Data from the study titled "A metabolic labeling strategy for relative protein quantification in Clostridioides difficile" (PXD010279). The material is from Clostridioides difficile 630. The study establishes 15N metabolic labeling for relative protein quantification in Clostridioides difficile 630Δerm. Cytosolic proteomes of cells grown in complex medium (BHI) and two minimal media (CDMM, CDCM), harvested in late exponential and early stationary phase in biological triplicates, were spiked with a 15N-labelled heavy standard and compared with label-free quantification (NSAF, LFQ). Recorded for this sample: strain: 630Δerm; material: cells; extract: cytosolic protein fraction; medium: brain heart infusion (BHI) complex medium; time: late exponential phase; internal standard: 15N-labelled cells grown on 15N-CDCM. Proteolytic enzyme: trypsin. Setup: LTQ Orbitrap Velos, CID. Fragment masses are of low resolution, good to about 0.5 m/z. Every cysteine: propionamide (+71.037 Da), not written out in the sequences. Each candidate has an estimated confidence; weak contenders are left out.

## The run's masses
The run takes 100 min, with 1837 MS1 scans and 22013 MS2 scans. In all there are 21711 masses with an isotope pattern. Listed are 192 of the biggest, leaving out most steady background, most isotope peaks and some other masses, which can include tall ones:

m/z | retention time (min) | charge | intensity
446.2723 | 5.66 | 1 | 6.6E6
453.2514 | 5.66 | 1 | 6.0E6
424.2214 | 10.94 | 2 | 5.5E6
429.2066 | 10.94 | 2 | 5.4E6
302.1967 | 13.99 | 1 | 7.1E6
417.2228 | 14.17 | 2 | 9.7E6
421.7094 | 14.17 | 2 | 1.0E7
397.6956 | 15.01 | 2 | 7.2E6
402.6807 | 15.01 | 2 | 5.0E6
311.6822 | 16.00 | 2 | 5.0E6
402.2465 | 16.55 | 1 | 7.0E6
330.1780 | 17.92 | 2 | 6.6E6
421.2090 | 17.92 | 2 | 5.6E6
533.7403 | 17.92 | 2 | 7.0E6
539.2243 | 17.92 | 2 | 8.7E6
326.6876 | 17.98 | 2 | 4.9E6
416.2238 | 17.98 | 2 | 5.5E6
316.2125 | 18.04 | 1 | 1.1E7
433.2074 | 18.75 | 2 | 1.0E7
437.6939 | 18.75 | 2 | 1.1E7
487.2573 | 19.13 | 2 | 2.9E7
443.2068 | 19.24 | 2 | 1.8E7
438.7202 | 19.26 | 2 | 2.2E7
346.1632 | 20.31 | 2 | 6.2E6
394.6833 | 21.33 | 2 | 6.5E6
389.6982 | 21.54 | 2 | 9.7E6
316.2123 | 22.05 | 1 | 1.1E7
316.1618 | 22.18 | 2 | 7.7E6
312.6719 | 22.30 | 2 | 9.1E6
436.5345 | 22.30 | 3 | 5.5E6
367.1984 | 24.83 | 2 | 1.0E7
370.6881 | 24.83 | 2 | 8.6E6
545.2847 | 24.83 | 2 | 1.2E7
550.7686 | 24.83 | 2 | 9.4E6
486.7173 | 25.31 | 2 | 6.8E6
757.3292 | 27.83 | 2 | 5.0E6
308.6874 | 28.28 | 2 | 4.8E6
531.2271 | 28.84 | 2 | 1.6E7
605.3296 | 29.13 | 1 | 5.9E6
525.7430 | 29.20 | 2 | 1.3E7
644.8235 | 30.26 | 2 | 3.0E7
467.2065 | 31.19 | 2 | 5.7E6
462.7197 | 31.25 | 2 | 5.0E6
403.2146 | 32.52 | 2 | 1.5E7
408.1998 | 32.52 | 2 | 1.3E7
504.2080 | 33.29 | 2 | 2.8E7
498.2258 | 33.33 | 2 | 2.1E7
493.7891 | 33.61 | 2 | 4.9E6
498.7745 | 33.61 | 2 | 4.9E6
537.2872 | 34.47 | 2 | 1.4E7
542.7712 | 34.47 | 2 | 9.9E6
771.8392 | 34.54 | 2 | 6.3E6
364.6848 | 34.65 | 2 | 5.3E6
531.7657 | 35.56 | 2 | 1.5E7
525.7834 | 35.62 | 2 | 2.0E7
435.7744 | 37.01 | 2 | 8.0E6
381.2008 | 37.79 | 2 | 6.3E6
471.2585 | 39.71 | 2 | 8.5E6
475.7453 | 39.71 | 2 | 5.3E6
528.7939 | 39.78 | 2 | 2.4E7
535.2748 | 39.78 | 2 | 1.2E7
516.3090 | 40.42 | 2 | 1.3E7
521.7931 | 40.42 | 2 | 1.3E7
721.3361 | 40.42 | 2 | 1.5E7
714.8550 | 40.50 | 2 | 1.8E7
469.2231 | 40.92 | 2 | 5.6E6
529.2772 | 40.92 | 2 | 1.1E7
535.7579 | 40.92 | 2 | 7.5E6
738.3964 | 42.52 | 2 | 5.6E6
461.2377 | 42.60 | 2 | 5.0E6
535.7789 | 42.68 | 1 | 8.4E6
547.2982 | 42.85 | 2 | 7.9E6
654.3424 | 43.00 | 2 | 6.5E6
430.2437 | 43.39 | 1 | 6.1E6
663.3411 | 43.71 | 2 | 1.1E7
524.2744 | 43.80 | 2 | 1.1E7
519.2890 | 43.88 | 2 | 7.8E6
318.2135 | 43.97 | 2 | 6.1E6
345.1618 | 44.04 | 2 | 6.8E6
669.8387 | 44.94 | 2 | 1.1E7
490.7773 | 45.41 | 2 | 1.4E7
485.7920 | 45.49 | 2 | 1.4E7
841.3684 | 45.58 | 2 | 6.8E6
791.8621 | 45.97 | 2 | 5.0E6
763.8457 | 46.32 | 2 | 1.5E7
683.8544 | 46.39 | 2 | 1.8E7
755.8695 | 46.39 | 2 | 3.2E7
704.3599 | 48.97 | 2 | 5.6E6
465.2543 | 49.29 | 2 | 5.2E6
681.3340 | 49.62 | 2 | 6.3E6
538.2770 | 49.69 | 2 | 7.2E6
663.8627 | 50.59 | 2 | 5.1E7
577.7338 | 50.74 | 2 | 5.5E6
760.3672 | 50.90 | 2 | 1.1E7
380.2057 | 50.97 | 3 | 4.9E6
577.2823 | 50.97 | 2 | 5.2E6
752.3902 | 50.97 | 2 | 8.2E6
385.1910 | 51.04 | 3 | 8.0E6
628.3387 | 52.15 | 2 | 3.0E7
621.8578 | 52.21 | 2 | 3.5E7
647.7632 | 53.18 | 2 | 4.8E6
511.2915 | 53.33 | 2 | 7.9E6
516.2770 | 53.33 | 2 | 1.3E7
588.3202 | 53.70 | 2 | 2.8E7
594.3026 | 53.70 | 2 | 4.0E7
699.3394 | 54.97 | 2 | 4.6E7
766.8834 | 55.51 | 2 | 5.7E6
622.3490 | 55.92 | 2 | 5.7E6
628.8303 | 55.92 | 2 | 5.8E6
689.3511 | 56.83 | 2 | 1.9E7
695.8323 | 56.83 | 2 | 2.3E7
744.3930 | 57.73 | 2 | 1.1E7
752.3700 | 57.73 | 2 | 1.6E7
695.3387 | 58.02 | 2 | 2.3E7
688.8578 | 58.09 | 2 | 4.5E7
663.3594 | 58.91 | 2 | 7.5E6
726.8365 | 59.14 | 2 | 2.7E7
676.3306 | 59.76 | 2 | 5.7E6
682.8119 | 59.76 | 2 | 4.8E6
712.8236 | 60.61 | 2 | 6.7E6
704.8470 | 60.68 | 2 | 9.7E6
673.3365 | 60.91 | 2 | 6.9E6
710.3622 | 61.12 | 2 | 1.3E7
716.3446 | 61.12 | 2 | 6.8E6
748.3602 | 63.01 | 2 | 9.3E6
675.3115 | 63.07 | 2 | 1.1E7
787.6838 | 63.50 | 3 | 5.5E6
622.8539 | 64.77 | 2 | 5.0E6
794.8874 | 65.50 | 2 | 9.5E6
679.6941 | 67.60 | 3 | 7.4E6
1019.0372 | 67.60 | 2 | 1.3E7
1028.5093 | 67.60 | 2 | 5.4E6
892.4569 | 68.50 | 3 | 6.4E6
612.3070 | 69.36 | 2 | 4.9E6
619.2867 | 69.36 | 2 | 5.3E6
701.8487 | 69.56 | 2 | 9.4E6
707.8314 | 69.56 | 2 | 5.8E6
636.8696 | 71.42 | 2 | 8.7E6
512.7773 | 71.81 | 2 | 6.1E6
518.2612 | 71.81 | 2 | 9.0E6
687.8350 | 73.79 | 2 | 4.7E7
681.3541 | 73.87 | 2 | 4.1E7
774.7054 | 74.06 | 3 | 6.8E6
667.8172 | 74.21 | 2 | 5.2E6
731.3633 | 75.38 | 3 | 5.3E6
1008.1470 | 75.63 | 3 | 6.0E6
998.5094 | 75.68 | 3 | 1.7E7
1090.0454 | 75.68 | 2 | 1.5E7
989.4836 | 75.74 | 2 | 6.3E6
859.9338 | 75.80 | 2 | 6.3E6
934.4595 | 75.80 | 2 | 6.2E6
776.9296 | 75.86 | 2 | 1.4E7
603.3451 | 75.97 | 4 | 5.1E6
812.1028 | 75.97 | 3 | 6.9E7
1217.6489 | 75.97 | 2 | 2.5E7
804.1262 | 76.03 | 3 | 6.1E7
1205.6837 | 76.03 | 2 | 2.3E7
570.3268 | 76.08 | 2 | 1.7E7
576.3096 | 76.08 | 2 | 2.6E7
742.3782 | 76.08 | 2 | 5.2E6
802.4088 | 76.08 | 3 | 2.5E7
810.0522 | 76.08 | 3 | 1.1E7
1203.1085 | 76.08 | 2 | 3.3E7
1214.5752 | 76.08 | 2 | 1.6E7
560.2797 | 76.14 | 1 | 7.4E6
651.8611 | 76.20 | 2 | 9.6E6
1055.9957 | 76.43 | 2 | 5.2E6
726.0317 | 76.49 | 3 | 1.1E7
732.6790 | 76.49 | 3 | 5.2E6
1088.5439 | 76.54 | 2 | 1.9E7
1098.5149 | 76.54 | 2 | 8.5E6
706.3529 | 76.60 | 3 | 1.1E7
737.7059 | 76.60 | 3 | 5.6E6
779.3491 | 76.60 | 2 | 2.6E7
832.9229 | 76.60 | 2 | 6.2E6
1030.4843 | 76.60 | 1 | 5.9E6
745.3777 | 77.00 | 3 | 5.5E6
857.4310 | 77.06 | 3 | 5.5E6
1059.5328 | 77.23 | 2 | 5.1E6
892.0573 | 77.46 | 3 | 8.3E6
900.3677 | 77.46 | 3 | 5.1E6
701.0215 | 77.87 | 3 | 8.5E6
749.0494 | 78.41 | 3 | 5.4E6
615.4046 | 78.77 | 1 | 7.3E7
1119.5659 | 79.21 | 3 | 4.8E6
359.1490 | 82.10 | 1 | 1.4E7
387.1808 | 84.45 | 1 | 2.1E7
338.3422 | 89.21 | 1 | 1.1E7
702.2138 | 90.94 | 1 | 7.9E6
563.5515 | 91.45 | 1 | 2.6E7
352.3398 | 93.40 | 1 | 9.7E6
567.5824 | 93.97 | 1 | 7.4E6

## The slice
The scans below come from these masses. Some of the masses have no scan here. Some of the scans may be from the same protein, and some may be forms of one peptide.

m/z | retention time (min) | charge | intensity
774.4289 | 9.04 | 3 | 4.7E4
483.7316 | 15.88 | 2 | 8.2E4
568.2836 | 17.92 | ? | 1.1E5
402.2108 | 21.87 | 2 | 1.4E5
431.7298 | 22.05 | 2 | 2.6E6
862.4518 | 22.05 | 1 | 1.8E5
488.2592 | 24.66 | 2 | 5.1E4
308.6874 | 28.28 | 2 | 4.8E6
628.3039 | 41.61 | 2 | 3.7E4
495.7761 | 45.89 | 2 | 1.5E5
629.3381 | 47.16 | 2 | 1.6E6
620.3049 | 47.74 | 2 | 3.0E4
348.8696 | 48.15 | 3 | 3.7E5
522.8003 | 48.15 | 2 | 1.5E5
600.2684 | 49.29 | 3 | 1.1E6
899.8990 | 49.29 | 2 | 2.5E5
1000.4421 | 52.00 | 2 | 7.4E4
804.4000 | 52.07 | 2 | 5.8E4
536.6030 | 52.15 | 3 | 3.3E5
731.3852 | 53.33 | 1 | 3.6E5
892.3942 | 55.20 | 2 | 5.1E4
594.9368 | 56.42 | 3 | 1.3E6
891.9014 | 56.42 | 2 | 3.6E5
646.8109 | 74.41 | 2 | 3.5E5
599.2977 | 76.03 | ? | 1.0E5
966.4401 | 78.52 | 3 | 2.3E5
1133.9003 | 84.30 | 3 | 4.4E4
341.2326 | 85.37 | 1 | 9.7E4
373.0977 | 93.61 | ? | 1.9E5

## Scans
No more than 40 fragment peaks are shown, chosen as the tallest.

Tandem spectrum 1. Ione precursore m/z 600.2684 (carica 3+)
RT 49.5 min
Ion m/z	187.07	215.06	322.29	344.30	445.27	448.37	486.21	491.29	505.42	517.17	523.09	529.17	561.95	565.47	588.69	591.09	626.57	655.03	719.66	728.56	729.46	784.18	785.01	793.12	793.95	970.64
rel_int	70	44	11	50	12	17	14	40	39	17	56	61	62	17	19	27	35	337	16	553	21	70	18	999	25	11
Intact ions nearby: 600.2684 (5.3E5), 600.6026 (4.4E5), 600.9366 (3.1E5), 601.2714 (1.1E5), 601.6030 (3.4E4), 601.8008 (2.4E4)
Peptide matches: {"DVEFGELNSQDKDM[Oxidation]R": "high, 99%"}
Marked peaks: y13^2 = 793.12; y12^2 = 728.56; y11^2 = 655.03; y13-18^2 = 784.18; y9^2 = 561.95; y13^3 = 529.17; b3 = 344.30; b4 = 491.29; y8^2 = 505.42; y10^2 = 626.57; y2 = 322.29

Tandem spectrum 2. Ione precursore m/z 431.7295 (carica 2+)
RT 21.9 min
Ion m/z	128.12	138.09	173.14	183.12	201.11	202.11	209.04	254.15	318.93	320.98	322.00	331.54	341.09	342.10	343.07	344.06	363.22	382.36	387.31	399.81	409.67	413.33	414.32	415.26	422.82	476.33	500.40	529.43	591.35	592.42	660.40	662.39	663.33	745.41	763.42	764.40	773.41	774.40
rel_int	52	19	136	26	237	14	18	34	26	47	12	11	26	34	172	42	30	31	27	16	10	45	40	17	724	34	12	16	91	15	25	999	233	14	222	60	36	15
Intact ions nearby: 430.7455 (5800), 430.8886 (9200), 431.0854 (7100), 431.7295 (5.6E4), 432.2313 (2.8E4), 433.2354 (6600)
Peptide matches: {"VTADLSEK": "high, 99%"}
Marked peaks: y6 = 662.39; p-18^2 = 422.82; b2 = 201.11; y6 M+1 = 663.33; y7 = 763.42; a2 = 173.14; y5 = 591.35; y7 M+1 = 764.40; b3-18 = 254.15; y4 = 476.33; y7^2 = 382.36; y3 = 363.22; b4 = 387.31; b2-18 = 183.12; y5 M+1 = 592.42

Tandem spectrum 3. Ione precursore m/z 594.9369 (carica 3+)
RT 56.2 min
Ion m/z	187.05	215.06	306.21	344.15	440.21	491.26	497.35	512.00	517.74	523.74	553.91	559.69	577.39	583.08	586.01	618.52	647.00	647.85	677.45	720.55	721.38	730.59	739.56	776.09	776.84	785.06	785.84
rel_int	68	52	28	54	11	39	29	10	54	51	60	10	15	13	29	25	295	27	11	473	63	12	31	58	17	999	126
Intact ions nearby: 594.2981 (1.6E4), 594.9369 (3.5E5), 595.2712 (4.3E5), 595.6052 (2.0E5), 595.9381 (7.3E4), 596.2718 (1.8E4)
Against scan 1, the neutral mass is about 15.99 Da lighter. Shared peaks include that scan's b3 and b4. Moved by the same mass, divided by the ion's charge: that scan's y2 to 306.21, y8^2 to 497.35, y9^2 to 553.91, y10^2 to 618.52, y11^2 to 647.00.
Peptide matches: {"DVEFGELNSQDKDMR": "high, 99%"}
Marked peaks: y13^2 = 785.06; y12^2 = 720.55; y11^2 = 647.00; a2 = 187.05; y9^2 = 553.91; y13-18^2 = 776.09; b3 = 344.15; b2 = 215.06; b4 = 491.26; b13^2 = 739.56; y8^2 = 497.35; y2 = 306.21; y10^2 = 618.52

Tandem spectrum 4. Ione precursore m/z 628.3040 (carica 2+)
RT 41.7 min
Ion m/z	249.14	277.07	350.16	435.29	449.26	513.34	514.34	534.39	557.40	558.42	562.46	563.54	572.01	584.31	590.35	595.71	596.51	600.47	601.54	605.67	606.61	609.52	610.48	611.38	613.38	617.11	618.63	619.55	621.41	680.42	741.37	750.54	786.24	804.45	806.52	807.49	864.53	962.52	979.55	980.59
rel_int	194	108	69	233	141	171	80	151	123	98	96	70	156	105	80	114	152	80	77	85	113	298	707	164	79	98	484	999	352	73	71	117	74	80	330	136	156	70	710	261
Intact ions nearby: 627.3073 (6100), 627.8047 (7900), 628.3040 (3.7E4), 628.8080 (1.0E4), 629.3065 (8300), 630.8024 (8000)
Peptide matches: {"LYDNESVM[Oxidation]LR": "high, 99%"}
Marked peaks: p-18^2 = 619.55; y8 = 979.55; y5 = 621.41; y8 M+1 = 980.59; y3 = 435.29; a2 = 249.14; y7 = 864.53; y9^2 = 572.01; y4 = 534.39; y6 = 750.54; b7-17 = 804.45; y8-17 = 962.52

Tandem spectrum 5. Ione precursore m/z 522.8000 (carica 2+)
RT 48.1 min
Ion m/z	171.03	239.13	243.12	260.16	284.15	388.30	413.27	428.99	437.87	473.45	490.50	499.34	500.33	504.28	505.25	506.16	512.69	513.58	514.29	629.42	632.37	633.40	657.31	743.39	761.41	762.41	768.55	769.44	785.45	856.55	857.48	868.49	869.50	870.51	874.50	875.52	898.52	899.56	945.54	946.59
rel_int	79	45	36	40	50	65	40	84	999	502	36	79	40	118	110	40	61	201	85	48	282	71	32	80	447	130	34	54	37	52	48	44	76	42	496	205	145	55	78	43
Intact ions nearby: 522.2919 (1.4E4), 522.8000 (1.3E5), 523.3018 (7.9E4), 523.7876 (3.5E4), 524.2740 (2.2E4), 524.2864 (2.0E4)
Peptide matches: {"VALEDEKIK": "high, 99%"}
Marked peaks: y7^2 = 437.87; y8^2 = 473.45; y7 = 874.50; y6 = 761.41; y5 = 632.37; y7 M+1 = 875.52; p-18^2 = 513.58; b8 = 898.52; y6 M+1 = 762.41; y7-18^2 = 428.99; y6-18 = 743.39; b2 = 171.03; y4-18 = 499.34; y8 = 945.54; y5 M+1 = 633.40; y3 = 388.30; b8 M+1 = 899.56; y7-18 = 856.55; b3 = 284.15; a6 = 629.42; y8 M+1 = 946.59; y2 = 260.16; b4 = 413.27; b7 = 785.45; y2-17 = 243.12; b6 = 657.31

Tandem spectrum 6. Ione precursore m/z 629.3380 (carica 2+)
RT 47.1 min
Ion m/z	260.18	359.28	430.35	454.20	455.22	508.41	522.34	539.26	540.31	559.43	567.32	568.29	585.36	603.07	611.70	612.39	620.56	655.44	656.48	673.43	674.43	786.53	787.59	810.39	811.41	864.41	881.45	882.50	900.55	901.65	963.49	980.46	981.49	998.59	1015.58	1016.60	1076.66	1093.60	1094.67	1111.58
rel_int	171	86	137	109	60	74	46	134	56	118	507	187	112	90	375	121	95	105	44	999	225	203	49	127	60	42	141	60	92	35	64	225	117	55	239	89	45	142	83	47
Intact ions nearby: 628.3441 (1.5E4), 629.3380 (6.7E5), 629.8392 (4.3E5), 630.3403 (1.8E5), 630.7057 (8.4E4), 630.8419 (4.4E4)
Peptide matches: {"ELDNINEAVIK": "high, 99%"}
Marked peaks: y6 = 673.43; b5-18 = 567.32; y9 = 1015.58; y6 M+1 = 674.43; b9-18 = 980.46; y7 = 786.53; y2 = 260.18; b10-18 = 1093.60; b8-18 = 881.45; y4 = 430.35; b7-18 = 810.39; y5 = 559.43; b5 = 585.36; b4-18 = 454.20; y6-18 = 655.44; p-18^2 = 620.56; y8 = 900.55; y9 M+1 = 1016.60; y3 = 359.28; b10-18 M+1 = 1094.67; y9^2 = 508.41; y7 M+1 = 787.59; b10 = 1111.58; y8 M+1 = 901.65

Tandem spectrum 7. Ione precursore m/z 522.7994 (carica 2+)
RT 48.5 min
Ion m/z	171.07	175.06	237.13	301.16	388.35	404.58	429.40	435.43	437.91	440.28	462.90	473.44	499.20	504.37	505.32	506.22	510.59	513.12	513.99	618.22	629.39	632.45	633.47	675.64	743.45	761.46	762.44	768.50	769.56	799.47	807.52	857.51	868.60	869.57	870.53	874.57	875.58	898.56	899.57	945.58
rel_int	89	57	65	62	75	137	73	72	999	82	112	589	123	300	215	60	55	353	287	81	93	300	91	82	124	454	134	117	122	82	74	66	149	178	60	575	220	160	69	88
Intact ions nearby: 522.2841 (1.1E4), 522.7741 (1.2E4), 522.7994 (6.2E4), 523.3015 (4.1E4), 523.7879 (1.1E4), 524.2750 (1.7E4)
Same precursor as scan 5 and at about the same time. The peaks in common include that scan's b8, y3, y5, y6, y7, y7^2, y8 and y8^2.
Peptide matches: {"VALEDEKIK": "high, 99%"}
Marked peaks: y7^2 = 437.91; y8^2 = 473.44; y7 = 874.57; y6 = 761.46; y5 = 632.45; y7 M+1 = 875.58; b8 = 898.56; y6 M+1 = 762.44; y6-18 = 743.45; b7-17 = 768.50; a6 = 629.39; y5 M+1 = 633.47; b2 = 171.07; y8 = 945.58; y3 = 388.35; b8 M+1 = 899.57; y7-17 = 857.51

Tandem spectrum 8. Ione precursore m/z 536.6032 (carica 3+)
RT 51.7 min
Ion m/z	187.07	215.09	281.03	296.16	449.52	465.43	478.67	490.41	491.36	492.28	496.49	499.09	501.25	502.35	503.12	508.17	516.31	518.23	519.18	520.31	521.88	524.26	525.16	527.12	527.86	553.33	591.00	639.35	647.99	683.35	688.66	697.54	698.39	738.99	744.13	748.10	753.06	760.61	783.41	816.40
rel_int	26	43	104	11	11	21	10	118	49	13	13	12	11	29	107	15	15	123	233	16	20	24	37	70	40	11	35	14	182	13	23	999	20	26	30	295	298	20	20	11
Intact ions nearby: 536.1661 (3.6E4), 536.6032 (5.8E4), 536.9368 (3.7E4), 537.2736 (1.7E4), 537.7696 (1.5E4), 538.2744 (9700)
Peptide matches: {"LTVNSNISKDEMEK": "fairly high, 90%"}
Marked peaks: y12^2 = 697.54; y13^2 = 748.10; y4-17 = 519.18; y11^2 = 647.99; y4-18 = 518.23; y8^2 = 490.41; b2 = 215.09; b10-18^2 = 527.86; y10^2 = 591.00; y13-18^2 = 738.99; a2 = 187.07; y12^3 = 465.43; y4-17 M+1 = 520.31

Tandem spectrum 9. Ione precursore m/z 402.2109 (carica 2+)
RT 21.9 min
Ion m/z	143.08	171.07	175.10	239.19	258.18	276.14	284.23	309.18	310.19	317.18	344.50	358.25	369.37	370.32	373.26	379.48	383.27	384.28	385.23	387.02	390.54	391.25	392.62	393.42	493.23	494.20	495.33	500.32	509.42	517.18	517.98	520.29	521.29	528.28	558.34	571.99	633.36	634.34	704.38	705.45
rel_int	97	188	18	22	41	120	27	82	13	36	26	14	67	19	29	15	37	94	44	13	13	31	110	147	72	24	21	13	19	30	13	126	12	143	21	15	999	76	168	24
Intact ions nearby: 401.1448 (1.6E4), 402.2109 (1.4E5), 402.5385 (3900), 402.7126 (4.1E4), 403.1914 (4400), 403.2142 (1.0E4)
Relative to scan 7, the neutral mass is about 241.18 Da lighter. Recurring here: scan 7's b2. Shifted by that mass, divided by the ion's charge: scan 7's y5 to 391.25 (y3 here), y6 to 520.29 (y4 here), y7 to 633.36 (y5 here), y7^2 to 317.18 (y5^2 here), y8 to 704.38 (y6 here).
Peptide matches: {"VALEDEK": "high, 99%"}
Marked peaks: y5 = 633.36; b2 = 171.07; y6 = 704.38; p-18^2 = 393.42; b5 = 528.28; y4 = 520.29; y2 = 276.14; a2 = 143.08; y5 M+1 = 634.34; y2-18 = 258.18; y5^2 = 317.18; y3 = 391.25; y3-18 = 373.26; b3 = 284.23; y6 M+1 = 705.45; y4 M+1 = 521.29

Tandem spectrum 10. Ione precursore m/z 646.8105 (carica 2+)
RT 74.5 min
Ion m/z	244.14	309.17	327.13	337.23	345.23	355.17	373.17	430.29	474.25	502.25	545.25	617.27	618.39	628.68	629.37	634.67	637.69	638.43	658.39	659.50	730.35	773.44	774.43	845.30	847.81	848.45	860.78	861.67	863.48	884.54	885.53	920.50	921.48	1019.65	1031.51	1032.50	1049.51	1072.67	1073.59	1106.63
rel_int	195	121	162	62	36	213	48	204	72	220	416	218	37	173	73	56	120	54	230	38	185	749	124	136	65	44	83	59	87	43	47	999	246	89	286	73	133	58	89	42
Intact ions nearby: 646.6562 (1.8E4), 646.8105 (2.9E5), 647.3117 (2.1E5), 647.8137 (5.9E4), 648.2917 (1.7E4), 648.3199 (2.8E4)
Peptide matches: {"EGSVFDIDWPK": "high, 99%"}
Marked peaks: y7 = 920.50; y6 = 773.44; y4 = 545.25; b9-18 = 1031.51; y7 M+1 = 921.48; y5 = 658.39; b5-18 = 502.25; b6-18 = 617.27; b4-18 = 355.17; y3 = 430.29; y2 = 244.14; b7-18 = 730.35; b9 = 1049.51; y6 M+1 = 774.43; p-18^2 = 637.69; y8 = 1019.65; b8 = 863.48; b4 = 373.17; y9 = 1106.63; y5 M+1 = 659.50; b6-18 M+1 = 618.39; a4 = 345.23

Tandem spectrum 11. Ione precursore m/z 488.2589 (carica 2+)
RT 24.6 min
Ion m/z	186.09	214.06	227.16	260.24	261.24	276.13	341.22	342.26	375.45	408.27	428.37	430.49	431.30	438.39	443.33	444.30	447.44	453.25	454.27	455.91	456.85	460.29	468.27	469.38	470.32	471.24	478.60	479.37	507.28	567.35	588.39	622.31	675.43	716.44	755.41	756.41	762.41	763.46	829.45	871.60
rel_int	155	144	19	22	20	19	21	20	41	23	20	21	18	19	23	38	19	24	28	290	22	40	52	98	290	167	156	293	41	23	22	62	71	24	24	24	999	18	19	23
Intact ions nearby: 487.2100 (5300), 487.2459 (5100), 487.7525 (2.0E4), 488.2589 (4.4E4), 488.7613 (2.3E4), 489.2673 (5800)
Peptide matches: {"NVSSVNDIK": "high, 99%"}
Marked peaks: y7 = 762.41; p-18^2 = 479.37; b5-17 = 470.32; a2 = 186.09; b2 = 214.06; b5-18 = 469.38; y6 = 675.43; y3 = 375.45; b7 = 716.44; y2 = 260.24; y5 = 588.39; b8 = 829.45; y7 M+1 = 763.46

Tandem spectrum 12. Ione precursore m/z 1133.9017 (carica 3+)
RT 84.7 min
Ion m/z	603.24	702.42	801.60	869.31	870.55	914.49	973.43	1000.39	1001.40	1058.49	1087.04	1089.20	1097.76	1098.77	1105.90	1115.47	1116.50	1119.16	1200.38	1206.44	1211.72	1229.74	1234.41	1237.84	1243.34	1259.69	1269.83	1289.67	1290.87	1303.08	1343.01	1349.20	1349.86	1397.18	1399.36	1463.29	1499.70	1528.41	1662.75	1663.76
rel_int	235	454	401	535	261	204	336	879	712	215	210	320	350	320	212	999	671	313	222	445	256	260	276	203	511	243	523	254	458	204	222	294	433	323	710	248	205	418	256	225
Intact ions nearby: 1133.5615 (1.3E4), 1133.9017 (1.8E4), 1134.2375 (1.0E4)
Peptide matches: {"LPEGIEMVMPGDNVTMEVDLIN[Deamidated]SIVVEEGLR": "low, 45%", "LPEGIEMVMPGDNVTMEVDLINSIVVEEGLR at M+1": "low, 40%"}
Marked peaks, taking the likeliest candidate: b9 = 1000.39; b9 M+1 = 1001.40; b26^2 = 1399.36; b8 = 869.31; b12 = 1269.83; y6 = 702.42; b25^2 = 1349.86; b28^2 = 1528.41; y7 = 801.60; b10 = 1097.76; y11 = 1229.74; y11-18 = 1211.72; y5 = 603.24; y12 = 1343.01; b22^2 = 1200.38; y8 = 914.49

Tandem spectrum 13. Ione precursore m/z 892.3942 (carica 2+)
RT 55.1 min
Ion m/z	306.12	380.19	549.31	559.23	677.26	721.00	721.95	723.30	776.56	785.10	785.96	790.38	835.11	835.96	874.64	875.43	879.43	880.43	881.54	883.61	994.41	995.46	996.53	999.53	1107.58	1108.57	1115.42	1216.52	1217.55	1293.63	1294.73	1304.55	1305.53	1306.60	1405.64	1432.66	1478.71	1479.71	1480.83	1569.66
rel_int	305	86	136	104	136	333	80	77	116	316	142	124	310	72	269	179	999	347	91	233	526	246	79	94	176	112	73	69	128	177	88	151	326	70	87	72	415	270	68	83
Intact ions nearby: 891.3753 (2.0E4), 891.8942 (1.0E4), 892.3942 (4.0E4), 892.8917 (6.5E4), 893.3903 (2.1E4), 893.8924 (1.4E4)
Peptide matches: {"DVEFGELN[Deamidated]SQDKDMR": "medium, 75%", "DVEFGELNSQ[Deamidated]DKDMR": "very low, 20%"}
Marked peaks, taking the likeliest candidate: y7 = 879.43; y8 = 994.41; b13 = 1478.71; y7 M+1 = 880.43; y12^2 = 721.00; y14^2 = 835.11; y2 = 306.12; b13 M+1 = 1479.71; y8 M+1 = 995.46; p-18^2 = 883.61; y11 = 1293.63; y9 = 1107.58; b6 = 677.26; y4 = 549.31; b11-18 = 1217.55; b7 = 790.38; y13-18^2 = 776.56; y9 M+1 = 1108.57; y11 M+1 = 1294.73; y13 = 1569.66

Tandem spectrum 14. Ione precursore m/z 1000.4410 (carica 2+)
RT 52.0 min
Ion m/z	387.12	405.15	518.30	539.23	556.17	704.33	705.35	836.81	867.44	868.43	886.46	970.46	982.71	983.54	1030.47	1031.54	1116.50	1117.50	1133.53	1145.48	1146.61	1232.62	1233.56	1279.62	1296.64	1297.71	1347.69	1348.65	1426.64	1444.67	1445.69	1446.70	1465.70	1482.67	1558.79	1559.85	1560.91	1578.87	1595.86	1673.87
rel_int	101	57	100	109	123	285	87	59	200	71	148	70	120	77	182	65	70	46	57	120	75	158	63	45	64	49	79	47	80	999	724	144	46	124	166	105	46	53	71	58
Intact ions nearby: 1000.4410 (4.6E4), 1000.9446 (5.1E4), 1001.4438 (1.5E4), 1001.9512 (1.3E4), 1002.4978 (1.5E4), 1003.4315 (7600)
Peptide matches: {"IDVNNPDSDYYGEIEEK": "high, 99%"}
Marked peaks: y12 = 1444.67; y12 M+1 = 1445.69; y6 = 704.33; y7 = 867.44; y8 = 1030.47; y13 = 1558.79; y10 = 1232.62; y15^2 = 886.46; b13 = 1482.67; b5 = 556.17; y9 = 1145.48; b5-17 = 539.23; y13 M+1 = 1559.85; y3-18 = 387.12; y4 = 518.30; y6 M+1 = 705.35; y12-18 = 1426.64; y11 = 1347.69; y9 M+1 = 1146.61; y7 M+1 = 868.43; b14 = 1595.86; b10-17 = 1116.50; b9 = 970.46; y8 M+1 = 1031.54; b11 = 1296.64; y10 M+1 = 1233.56; y14^2 = 836.81; b10 = 1133.53; y3 = 405.15; b14-17 = 1578.87; b11 M+1 = 1297.71; y11 M+1 = 1348.65; b10-17 M+1 = 1117.50; b13-17 = 1465.70; b11-17 = 1279.62

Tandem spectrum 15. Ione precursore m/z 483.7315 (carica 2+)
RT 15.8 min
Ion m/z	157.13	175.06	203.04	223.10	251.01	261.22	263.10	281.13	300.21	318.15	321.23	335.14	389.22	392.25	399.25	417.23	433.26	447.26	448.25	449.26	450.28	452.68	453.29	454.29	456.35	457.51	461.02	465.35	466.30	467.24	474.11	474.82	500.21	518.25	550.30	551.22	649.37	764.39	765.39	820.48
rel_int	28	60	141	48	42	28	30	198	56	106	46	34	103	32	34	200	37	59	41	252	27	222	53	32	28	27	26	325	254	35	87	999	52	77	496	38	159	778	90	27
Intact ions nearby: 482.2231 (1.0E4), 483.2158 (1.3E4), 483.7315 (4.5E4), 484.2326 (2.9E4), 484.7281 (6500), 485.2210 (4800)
Peptide matches: {"TTDVTGACK": "high, 99%"}
Marked peaks: p-18^2 = 474.82; y7 = 764.39; y5 = 550.30; y4 = 449.26; b4 = 417.23; y6 = 649.37; b2 = 203.04; b3 = 318.15; a4 = 389.22; y7 M+1 = 765.39; b5 = 518.25; a2 = 175.06; b3-18 = 300.21; b5-18 = 500.21; y2 = 321.23; y5 M+1 = 551.22; y8^2 = 433.26; b4-18 = 399.25; y3 = 392.25; y4 M+1 = 450.28; b8 = 820.48

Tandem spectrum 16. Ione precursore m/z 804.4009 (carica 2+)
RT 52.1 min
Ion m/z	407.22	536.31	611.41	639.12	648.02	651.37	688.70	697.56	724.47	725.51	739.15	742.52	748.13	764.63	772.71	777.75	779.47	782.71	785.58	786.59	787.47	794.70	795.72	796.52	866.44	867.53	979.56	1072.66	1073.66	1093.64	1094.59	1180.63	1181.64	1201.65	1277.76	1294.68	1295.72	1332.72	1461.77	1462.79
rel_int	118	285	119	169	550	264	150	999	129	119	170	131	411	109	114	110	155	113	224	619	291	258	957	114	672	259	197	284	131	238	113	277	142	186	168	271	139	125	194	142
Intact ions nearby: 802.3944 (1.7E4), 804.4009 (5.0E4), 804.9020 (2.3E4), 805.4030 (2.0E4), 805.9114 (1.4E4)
Same neutral mass as scan 8, in a different charge state and at about the same time. Shared peaks include that scan's y11^2, y12^2 and y13^2.
Peptide matches: {"LTVNSNISKDEMEK": "high, 99%"}
Marked peaks: y12^2 = 697.56; p-18^2 = 795.72; y7 = 866.44; y11^2 = 648.02; y13^2 = 748.13; y4 = 536.31; b10 = 1072.66; y10 = 1180.63; y11 = 1294.68; y5 = 651.37; y7 M+1 = 867.53; y9 = 1093.64; y8 = 979.56; b13 = 1461.77; b11 = 1201.65; y6 = 779.47; b13 M+1 = 1462.79; y10 M+1 = 1181.64; y11 M+1 = 1295.72; b10 M+1 = 1073.66; b7 = 742.52; b7-18 = 724.47; b12 = 1332.72; b6-18 = 611.41; y3 = 407.22; y9 M+1 = 1094.59

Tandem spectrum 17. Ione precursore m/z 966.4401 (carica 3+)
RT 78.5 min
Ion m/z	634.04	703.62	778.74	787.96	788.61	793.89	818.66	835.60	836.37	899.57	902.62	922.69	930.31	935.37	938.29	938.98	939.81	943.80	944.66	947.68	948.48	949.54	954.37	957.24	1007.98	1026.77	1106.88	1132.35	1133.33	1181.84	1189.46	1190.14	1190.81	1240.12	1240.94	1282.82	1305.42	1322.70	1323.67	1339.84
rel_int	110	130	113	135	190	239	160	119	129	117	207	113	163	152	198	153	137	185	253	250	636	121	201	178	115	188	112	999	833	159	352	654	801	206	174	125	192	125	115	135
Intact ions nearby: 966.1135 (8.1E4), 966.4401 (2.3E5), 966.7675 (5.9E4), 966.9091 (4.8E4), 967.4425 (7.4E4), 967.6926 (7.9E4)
Peptide matches: none found

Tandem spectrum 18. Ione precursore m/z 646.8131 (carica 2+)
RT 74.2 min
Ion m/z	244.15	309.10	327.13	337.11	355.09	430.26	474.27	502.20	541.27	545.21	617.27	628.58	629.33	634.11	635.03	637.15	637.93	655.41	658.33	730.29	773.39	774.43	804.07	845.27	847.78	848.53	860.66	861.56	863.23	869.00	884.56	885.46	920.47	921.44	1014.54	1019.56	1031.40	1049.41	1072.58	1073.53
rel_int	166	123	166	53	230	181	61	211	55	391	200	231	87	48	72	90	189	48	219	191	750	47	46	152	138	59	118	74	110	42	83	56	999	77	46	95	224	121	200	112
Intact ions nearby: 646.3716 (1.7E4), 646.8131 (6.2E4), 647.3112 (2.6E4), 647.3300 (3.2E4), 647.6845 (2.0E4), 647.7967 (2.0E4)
Same precursor as scan 10 and at about the same time. Recurring here: that scan's b9, y2, y3, y4, y5, y6, y7 and y8.
Peptide matches: {"EGSVFDIDWPK": "high, 99%"}
Marked peaks: y7 = 920.47; y6 = 773.39; y4 = 545.21; b4-18 = 355.09; b9-18 = 1031.40; y5 = 658.33; b5-18 = 502.20; b6-18 = 617.27; b7-18 = 730.29; p-18^2 = 637.93; y3 = 430.26; y2 = 244.15; b8-18 = 845.27; b9 = 1049.41; b8 = 863.23; y8 = 1019.56; y7 M+1 = 921.44; y6 M+1 = 774.43

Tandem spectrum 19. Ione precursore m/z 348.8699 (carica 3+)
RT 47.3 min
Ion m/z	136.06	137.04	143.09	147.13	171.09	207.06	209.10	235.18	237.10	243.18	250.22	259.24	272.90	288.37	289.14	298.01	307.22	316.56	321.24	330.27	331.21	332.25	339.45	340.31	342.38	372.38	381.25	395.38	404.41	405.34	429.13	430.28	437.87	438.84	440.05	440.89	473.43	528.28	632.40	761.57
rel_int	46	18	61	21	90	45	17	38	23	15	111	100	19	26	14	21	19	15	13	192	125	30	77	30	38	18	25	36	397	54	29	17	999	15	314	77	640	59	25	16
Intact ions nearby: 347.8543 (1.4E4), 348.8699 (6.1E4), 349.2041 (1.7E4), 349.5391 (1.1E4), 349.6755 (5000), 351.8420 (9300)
Same neutral mass as scan 5, at another charge. The peaks in common include that scan's b2, y5, y7^2 and y8^2.
Peptide matches: {"VALEDEKIK": "high, 99%"}
Marked peaks: y7^2 = 437.87; y8^2 = 473.43; y4-18^2 = 250.22; y4^2 = 259.24; b2 = 171.09; a2 = 143.09; b5 = 528.28; b4^2 = 207.06; y6^2 = 381.25; y5 = 632.40; y1 = 147.13

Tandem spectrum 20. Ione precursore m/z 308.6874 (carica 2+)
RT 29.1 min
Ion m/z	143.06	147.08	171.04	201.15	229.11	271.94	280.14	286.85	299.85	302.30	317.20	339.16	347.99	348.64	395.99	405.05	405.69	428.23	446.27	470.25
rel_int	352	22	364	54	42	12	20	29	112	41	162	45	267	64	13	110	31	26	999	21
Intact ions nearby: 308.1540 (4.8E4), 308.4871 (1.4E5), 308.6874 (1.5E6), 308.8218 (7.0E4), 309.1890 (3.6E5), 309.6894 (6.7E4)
Peptide matches: not identified

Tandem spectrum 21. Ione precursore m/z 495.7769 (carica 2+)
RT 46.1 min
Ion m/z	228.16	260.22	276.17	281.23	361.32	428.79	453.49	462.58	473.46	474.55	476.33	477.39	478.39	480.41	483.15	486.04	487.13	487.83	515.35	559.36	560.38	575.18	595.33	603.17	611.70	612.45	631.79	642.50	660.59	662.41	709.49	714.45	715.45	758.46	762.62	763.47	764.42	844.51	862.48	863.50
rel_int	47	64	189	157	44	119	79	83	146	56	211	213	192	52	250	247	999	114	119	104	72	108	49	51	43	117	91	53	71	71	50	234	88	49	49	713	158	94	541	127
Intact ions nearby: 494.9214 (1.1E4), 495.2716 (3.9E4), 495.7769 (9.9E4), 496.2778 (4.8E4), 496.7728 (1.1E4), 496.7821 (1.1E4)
Compared with scan 2, the neutral mass is about 128.09 Da heavier. Recurring here: that scan's y4, y6 and y7. Moved by the same mass: that scan's b4 to 515.35 (b5 here).
Peptide matches: {"KVTADLSEK": "high, 99%"}
Marked peaks: p-18^2 = 487.13; y7 = 763.47; y8 = 862.48; y4 = 476.33; y2 = 276.17; y7 M+1 = 764.42; y8 M+1 = 863.50; b5 = 515.35; b8 = 844.51; b7 = 715.45; y6 = 662.41; b2 = 228.16

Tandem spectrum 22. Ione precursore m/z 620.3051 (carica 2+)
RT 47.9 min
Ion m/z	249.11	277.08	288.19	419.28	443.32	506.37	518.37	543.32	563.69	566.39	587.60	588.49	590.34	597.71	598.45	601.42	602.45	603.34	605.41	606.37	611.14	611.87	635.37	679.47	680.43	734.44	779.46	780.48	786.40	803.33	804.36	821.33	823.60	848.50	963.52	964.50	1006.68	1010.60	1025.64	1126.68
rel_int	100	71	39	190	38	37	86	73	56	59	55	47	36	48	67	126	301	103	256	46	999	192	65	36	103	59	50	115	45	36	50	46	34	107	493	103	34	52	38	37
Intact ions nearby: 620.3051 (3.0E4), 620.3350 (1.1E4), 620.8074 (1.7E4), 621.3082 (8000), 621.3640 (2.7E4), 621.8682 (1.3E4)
Relative to scan 4, the neutral mass is about 16.00 Da lighter. Moved by the same mass: that scan's y3 to 419.28, y4 to 518.37, y5 to 605.41, y6 to 734.44, y7 to 848.50.
Peptide matches: {"LYDNESVMLR": "high, 99%"}
Marked peaks: p-18^2 = 611.14; y8 = 963.52; y5 = 605.41; y3 = 419.28; y7 = 848.50; y8 M+1 = 964.50; a2 = 249.11; y4 = 518.37; b2 = 277.08; b5 = 635.37; y6 = 734.44; b7-17 = 804.36; y5 M+1 = 606.37; b7 = 821.33; y2 = 288.19; b4 = 506.37; y9 = 1126.68; b7-18 = 803.33

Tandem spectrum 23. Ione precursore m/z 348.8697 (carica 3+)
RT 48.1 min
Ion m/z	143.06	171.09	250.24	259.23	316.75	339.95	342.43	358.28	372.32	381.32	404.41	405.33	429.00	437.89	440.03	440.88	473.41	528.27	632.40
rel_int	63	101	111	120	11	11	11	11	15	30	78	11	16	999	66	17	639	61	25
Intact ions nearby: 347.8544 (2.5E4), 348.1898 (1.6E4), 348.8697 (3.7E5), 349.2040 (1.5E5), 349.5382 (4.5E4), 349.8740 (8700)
Same precursor as scan 19. Shared peaks include scan 19's b2, b5, y4^2, y5, y6^2, y7^2 and y8^2.
Peptide matches: {"VALEDEKIK": "high, 99%"}
Marked peaks: y7^2 = 437.89; y8^2 = 473.41; y4^2 = 259.23; y4-18^2 = 250.24; b2 = 171.09; a2 = 143.06; b5 = 528.27; y6^2 = 381.32; y5 = 632.40

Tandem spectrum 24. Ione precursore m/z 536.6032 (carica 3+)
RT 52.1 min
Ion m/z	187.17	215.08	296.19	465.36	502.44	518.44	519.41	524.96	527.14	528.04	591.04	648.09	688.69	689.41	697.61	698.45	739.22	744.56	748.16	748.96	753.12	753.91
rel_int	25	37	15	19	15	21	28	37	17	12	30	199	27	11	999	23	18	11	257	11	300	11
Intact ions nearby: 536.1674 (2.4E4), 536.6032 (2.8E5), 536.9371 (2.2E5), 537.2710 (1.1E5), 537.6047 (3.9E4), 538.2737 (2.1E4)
Same precursor as scan 8 and at about the same time. Shared peaks include that scan's b2, y10^2, y11^2, y12^2 and y13^2.
Peptide matches: {"LTVNSNISKDEMEK": "fairly high, 90%"}
Marked peaks: y12^2 = 697.61; y13^2 = 748.16; y11^2 = 648.09; b2 = 215.08; y10^2 = 591.04; y4-17 = 519.41; a2 = 187.17

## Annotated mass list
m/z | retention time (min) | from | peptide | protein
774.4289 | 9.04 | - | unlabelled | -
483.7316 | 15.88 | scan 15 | TTDVTGACK | tuf1
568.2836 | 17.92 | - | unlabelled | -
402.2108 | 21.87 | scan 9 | VALEDEK | leuS
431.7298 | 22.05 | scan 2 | VTADLSEK | leuS
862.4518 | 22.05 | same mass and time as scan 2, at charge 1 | VTADLSEK | leuS
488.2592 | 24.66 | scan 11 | NVSSVNDIK | addA
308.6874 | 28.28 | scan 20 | unlabelled | -
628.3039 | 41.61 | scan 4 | LYDNESVM[Oxidation]LR | addA
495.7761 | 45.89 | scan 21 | KVTADLSEK | leuS
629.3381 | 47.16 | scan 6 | ELDNINEAVIK | leuS
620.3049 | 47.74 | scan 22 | LYDNESVMLR | addA
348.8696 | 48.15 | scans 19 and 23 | VALEDEKIK | leuS
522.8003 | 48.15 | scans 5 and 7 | VALEDEKIK | leuS
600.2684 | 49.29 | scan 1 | DVEFGELNSQDKDM[Oxidation]R | leuS
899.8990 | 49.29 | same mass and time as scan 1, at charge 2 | DVEFGELNSQDKDM[Oxidation]R | leuS
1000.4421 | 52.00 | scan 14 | IDVNNPDSDYYGEIEEK | addA
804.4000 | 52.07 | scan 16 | LTVNSNISKDEMEK | leuS
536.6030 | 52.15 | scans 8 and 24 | LTVNSNISKDEMEK | leuS
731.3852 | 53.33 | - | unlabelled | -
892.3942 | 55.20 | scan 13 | DVEFGELN[Deamidated]SQDKDMR (site uncertain) | leuS
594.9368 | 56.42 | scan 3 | DVEFGELNSQDKDMR | leuS
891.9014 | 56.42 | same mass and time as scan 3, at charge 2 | DVEFGELNSQDKDMR | leuS
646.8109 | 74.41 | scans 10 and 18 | EGSVFDIDWPK | leuS
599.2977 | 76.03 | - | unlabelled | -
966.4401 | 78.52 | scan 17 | unlabelled | -
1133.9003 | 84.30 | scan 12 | LPEGIEMVMPGDNVTMEVDLIN[Deamidated]SIVVEEGLR (uncertain) | tuf1
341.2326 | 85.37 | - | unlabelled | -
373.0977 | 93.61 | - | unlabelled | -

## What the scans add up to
- Scans 1, 2, 3, 5, 6, 7, 8, 9, 10, 13, 16, 18, 19, 21, 23 and 24: 8 peptides of Leucine--tRNA ligase (leuS, Q182K8). These scans cover residues 634-648, 657-665, 687-697, 725-735 and 760-782 of its 806 residues.
- Scans 4, 11, 14 and 22: 3 peptides of ATP-dependent helicase/nuclease subunit A (addA, Q18AN9). These scans cover residues 1021-1037, 1116-1124 and 1196-1205 of its 1275 residues.
- Scans 12 and 15: 2 peptides of Elongation factor Tu (tuf1, Q18CE4). These scans cover residues 338-377 of its 397 residues.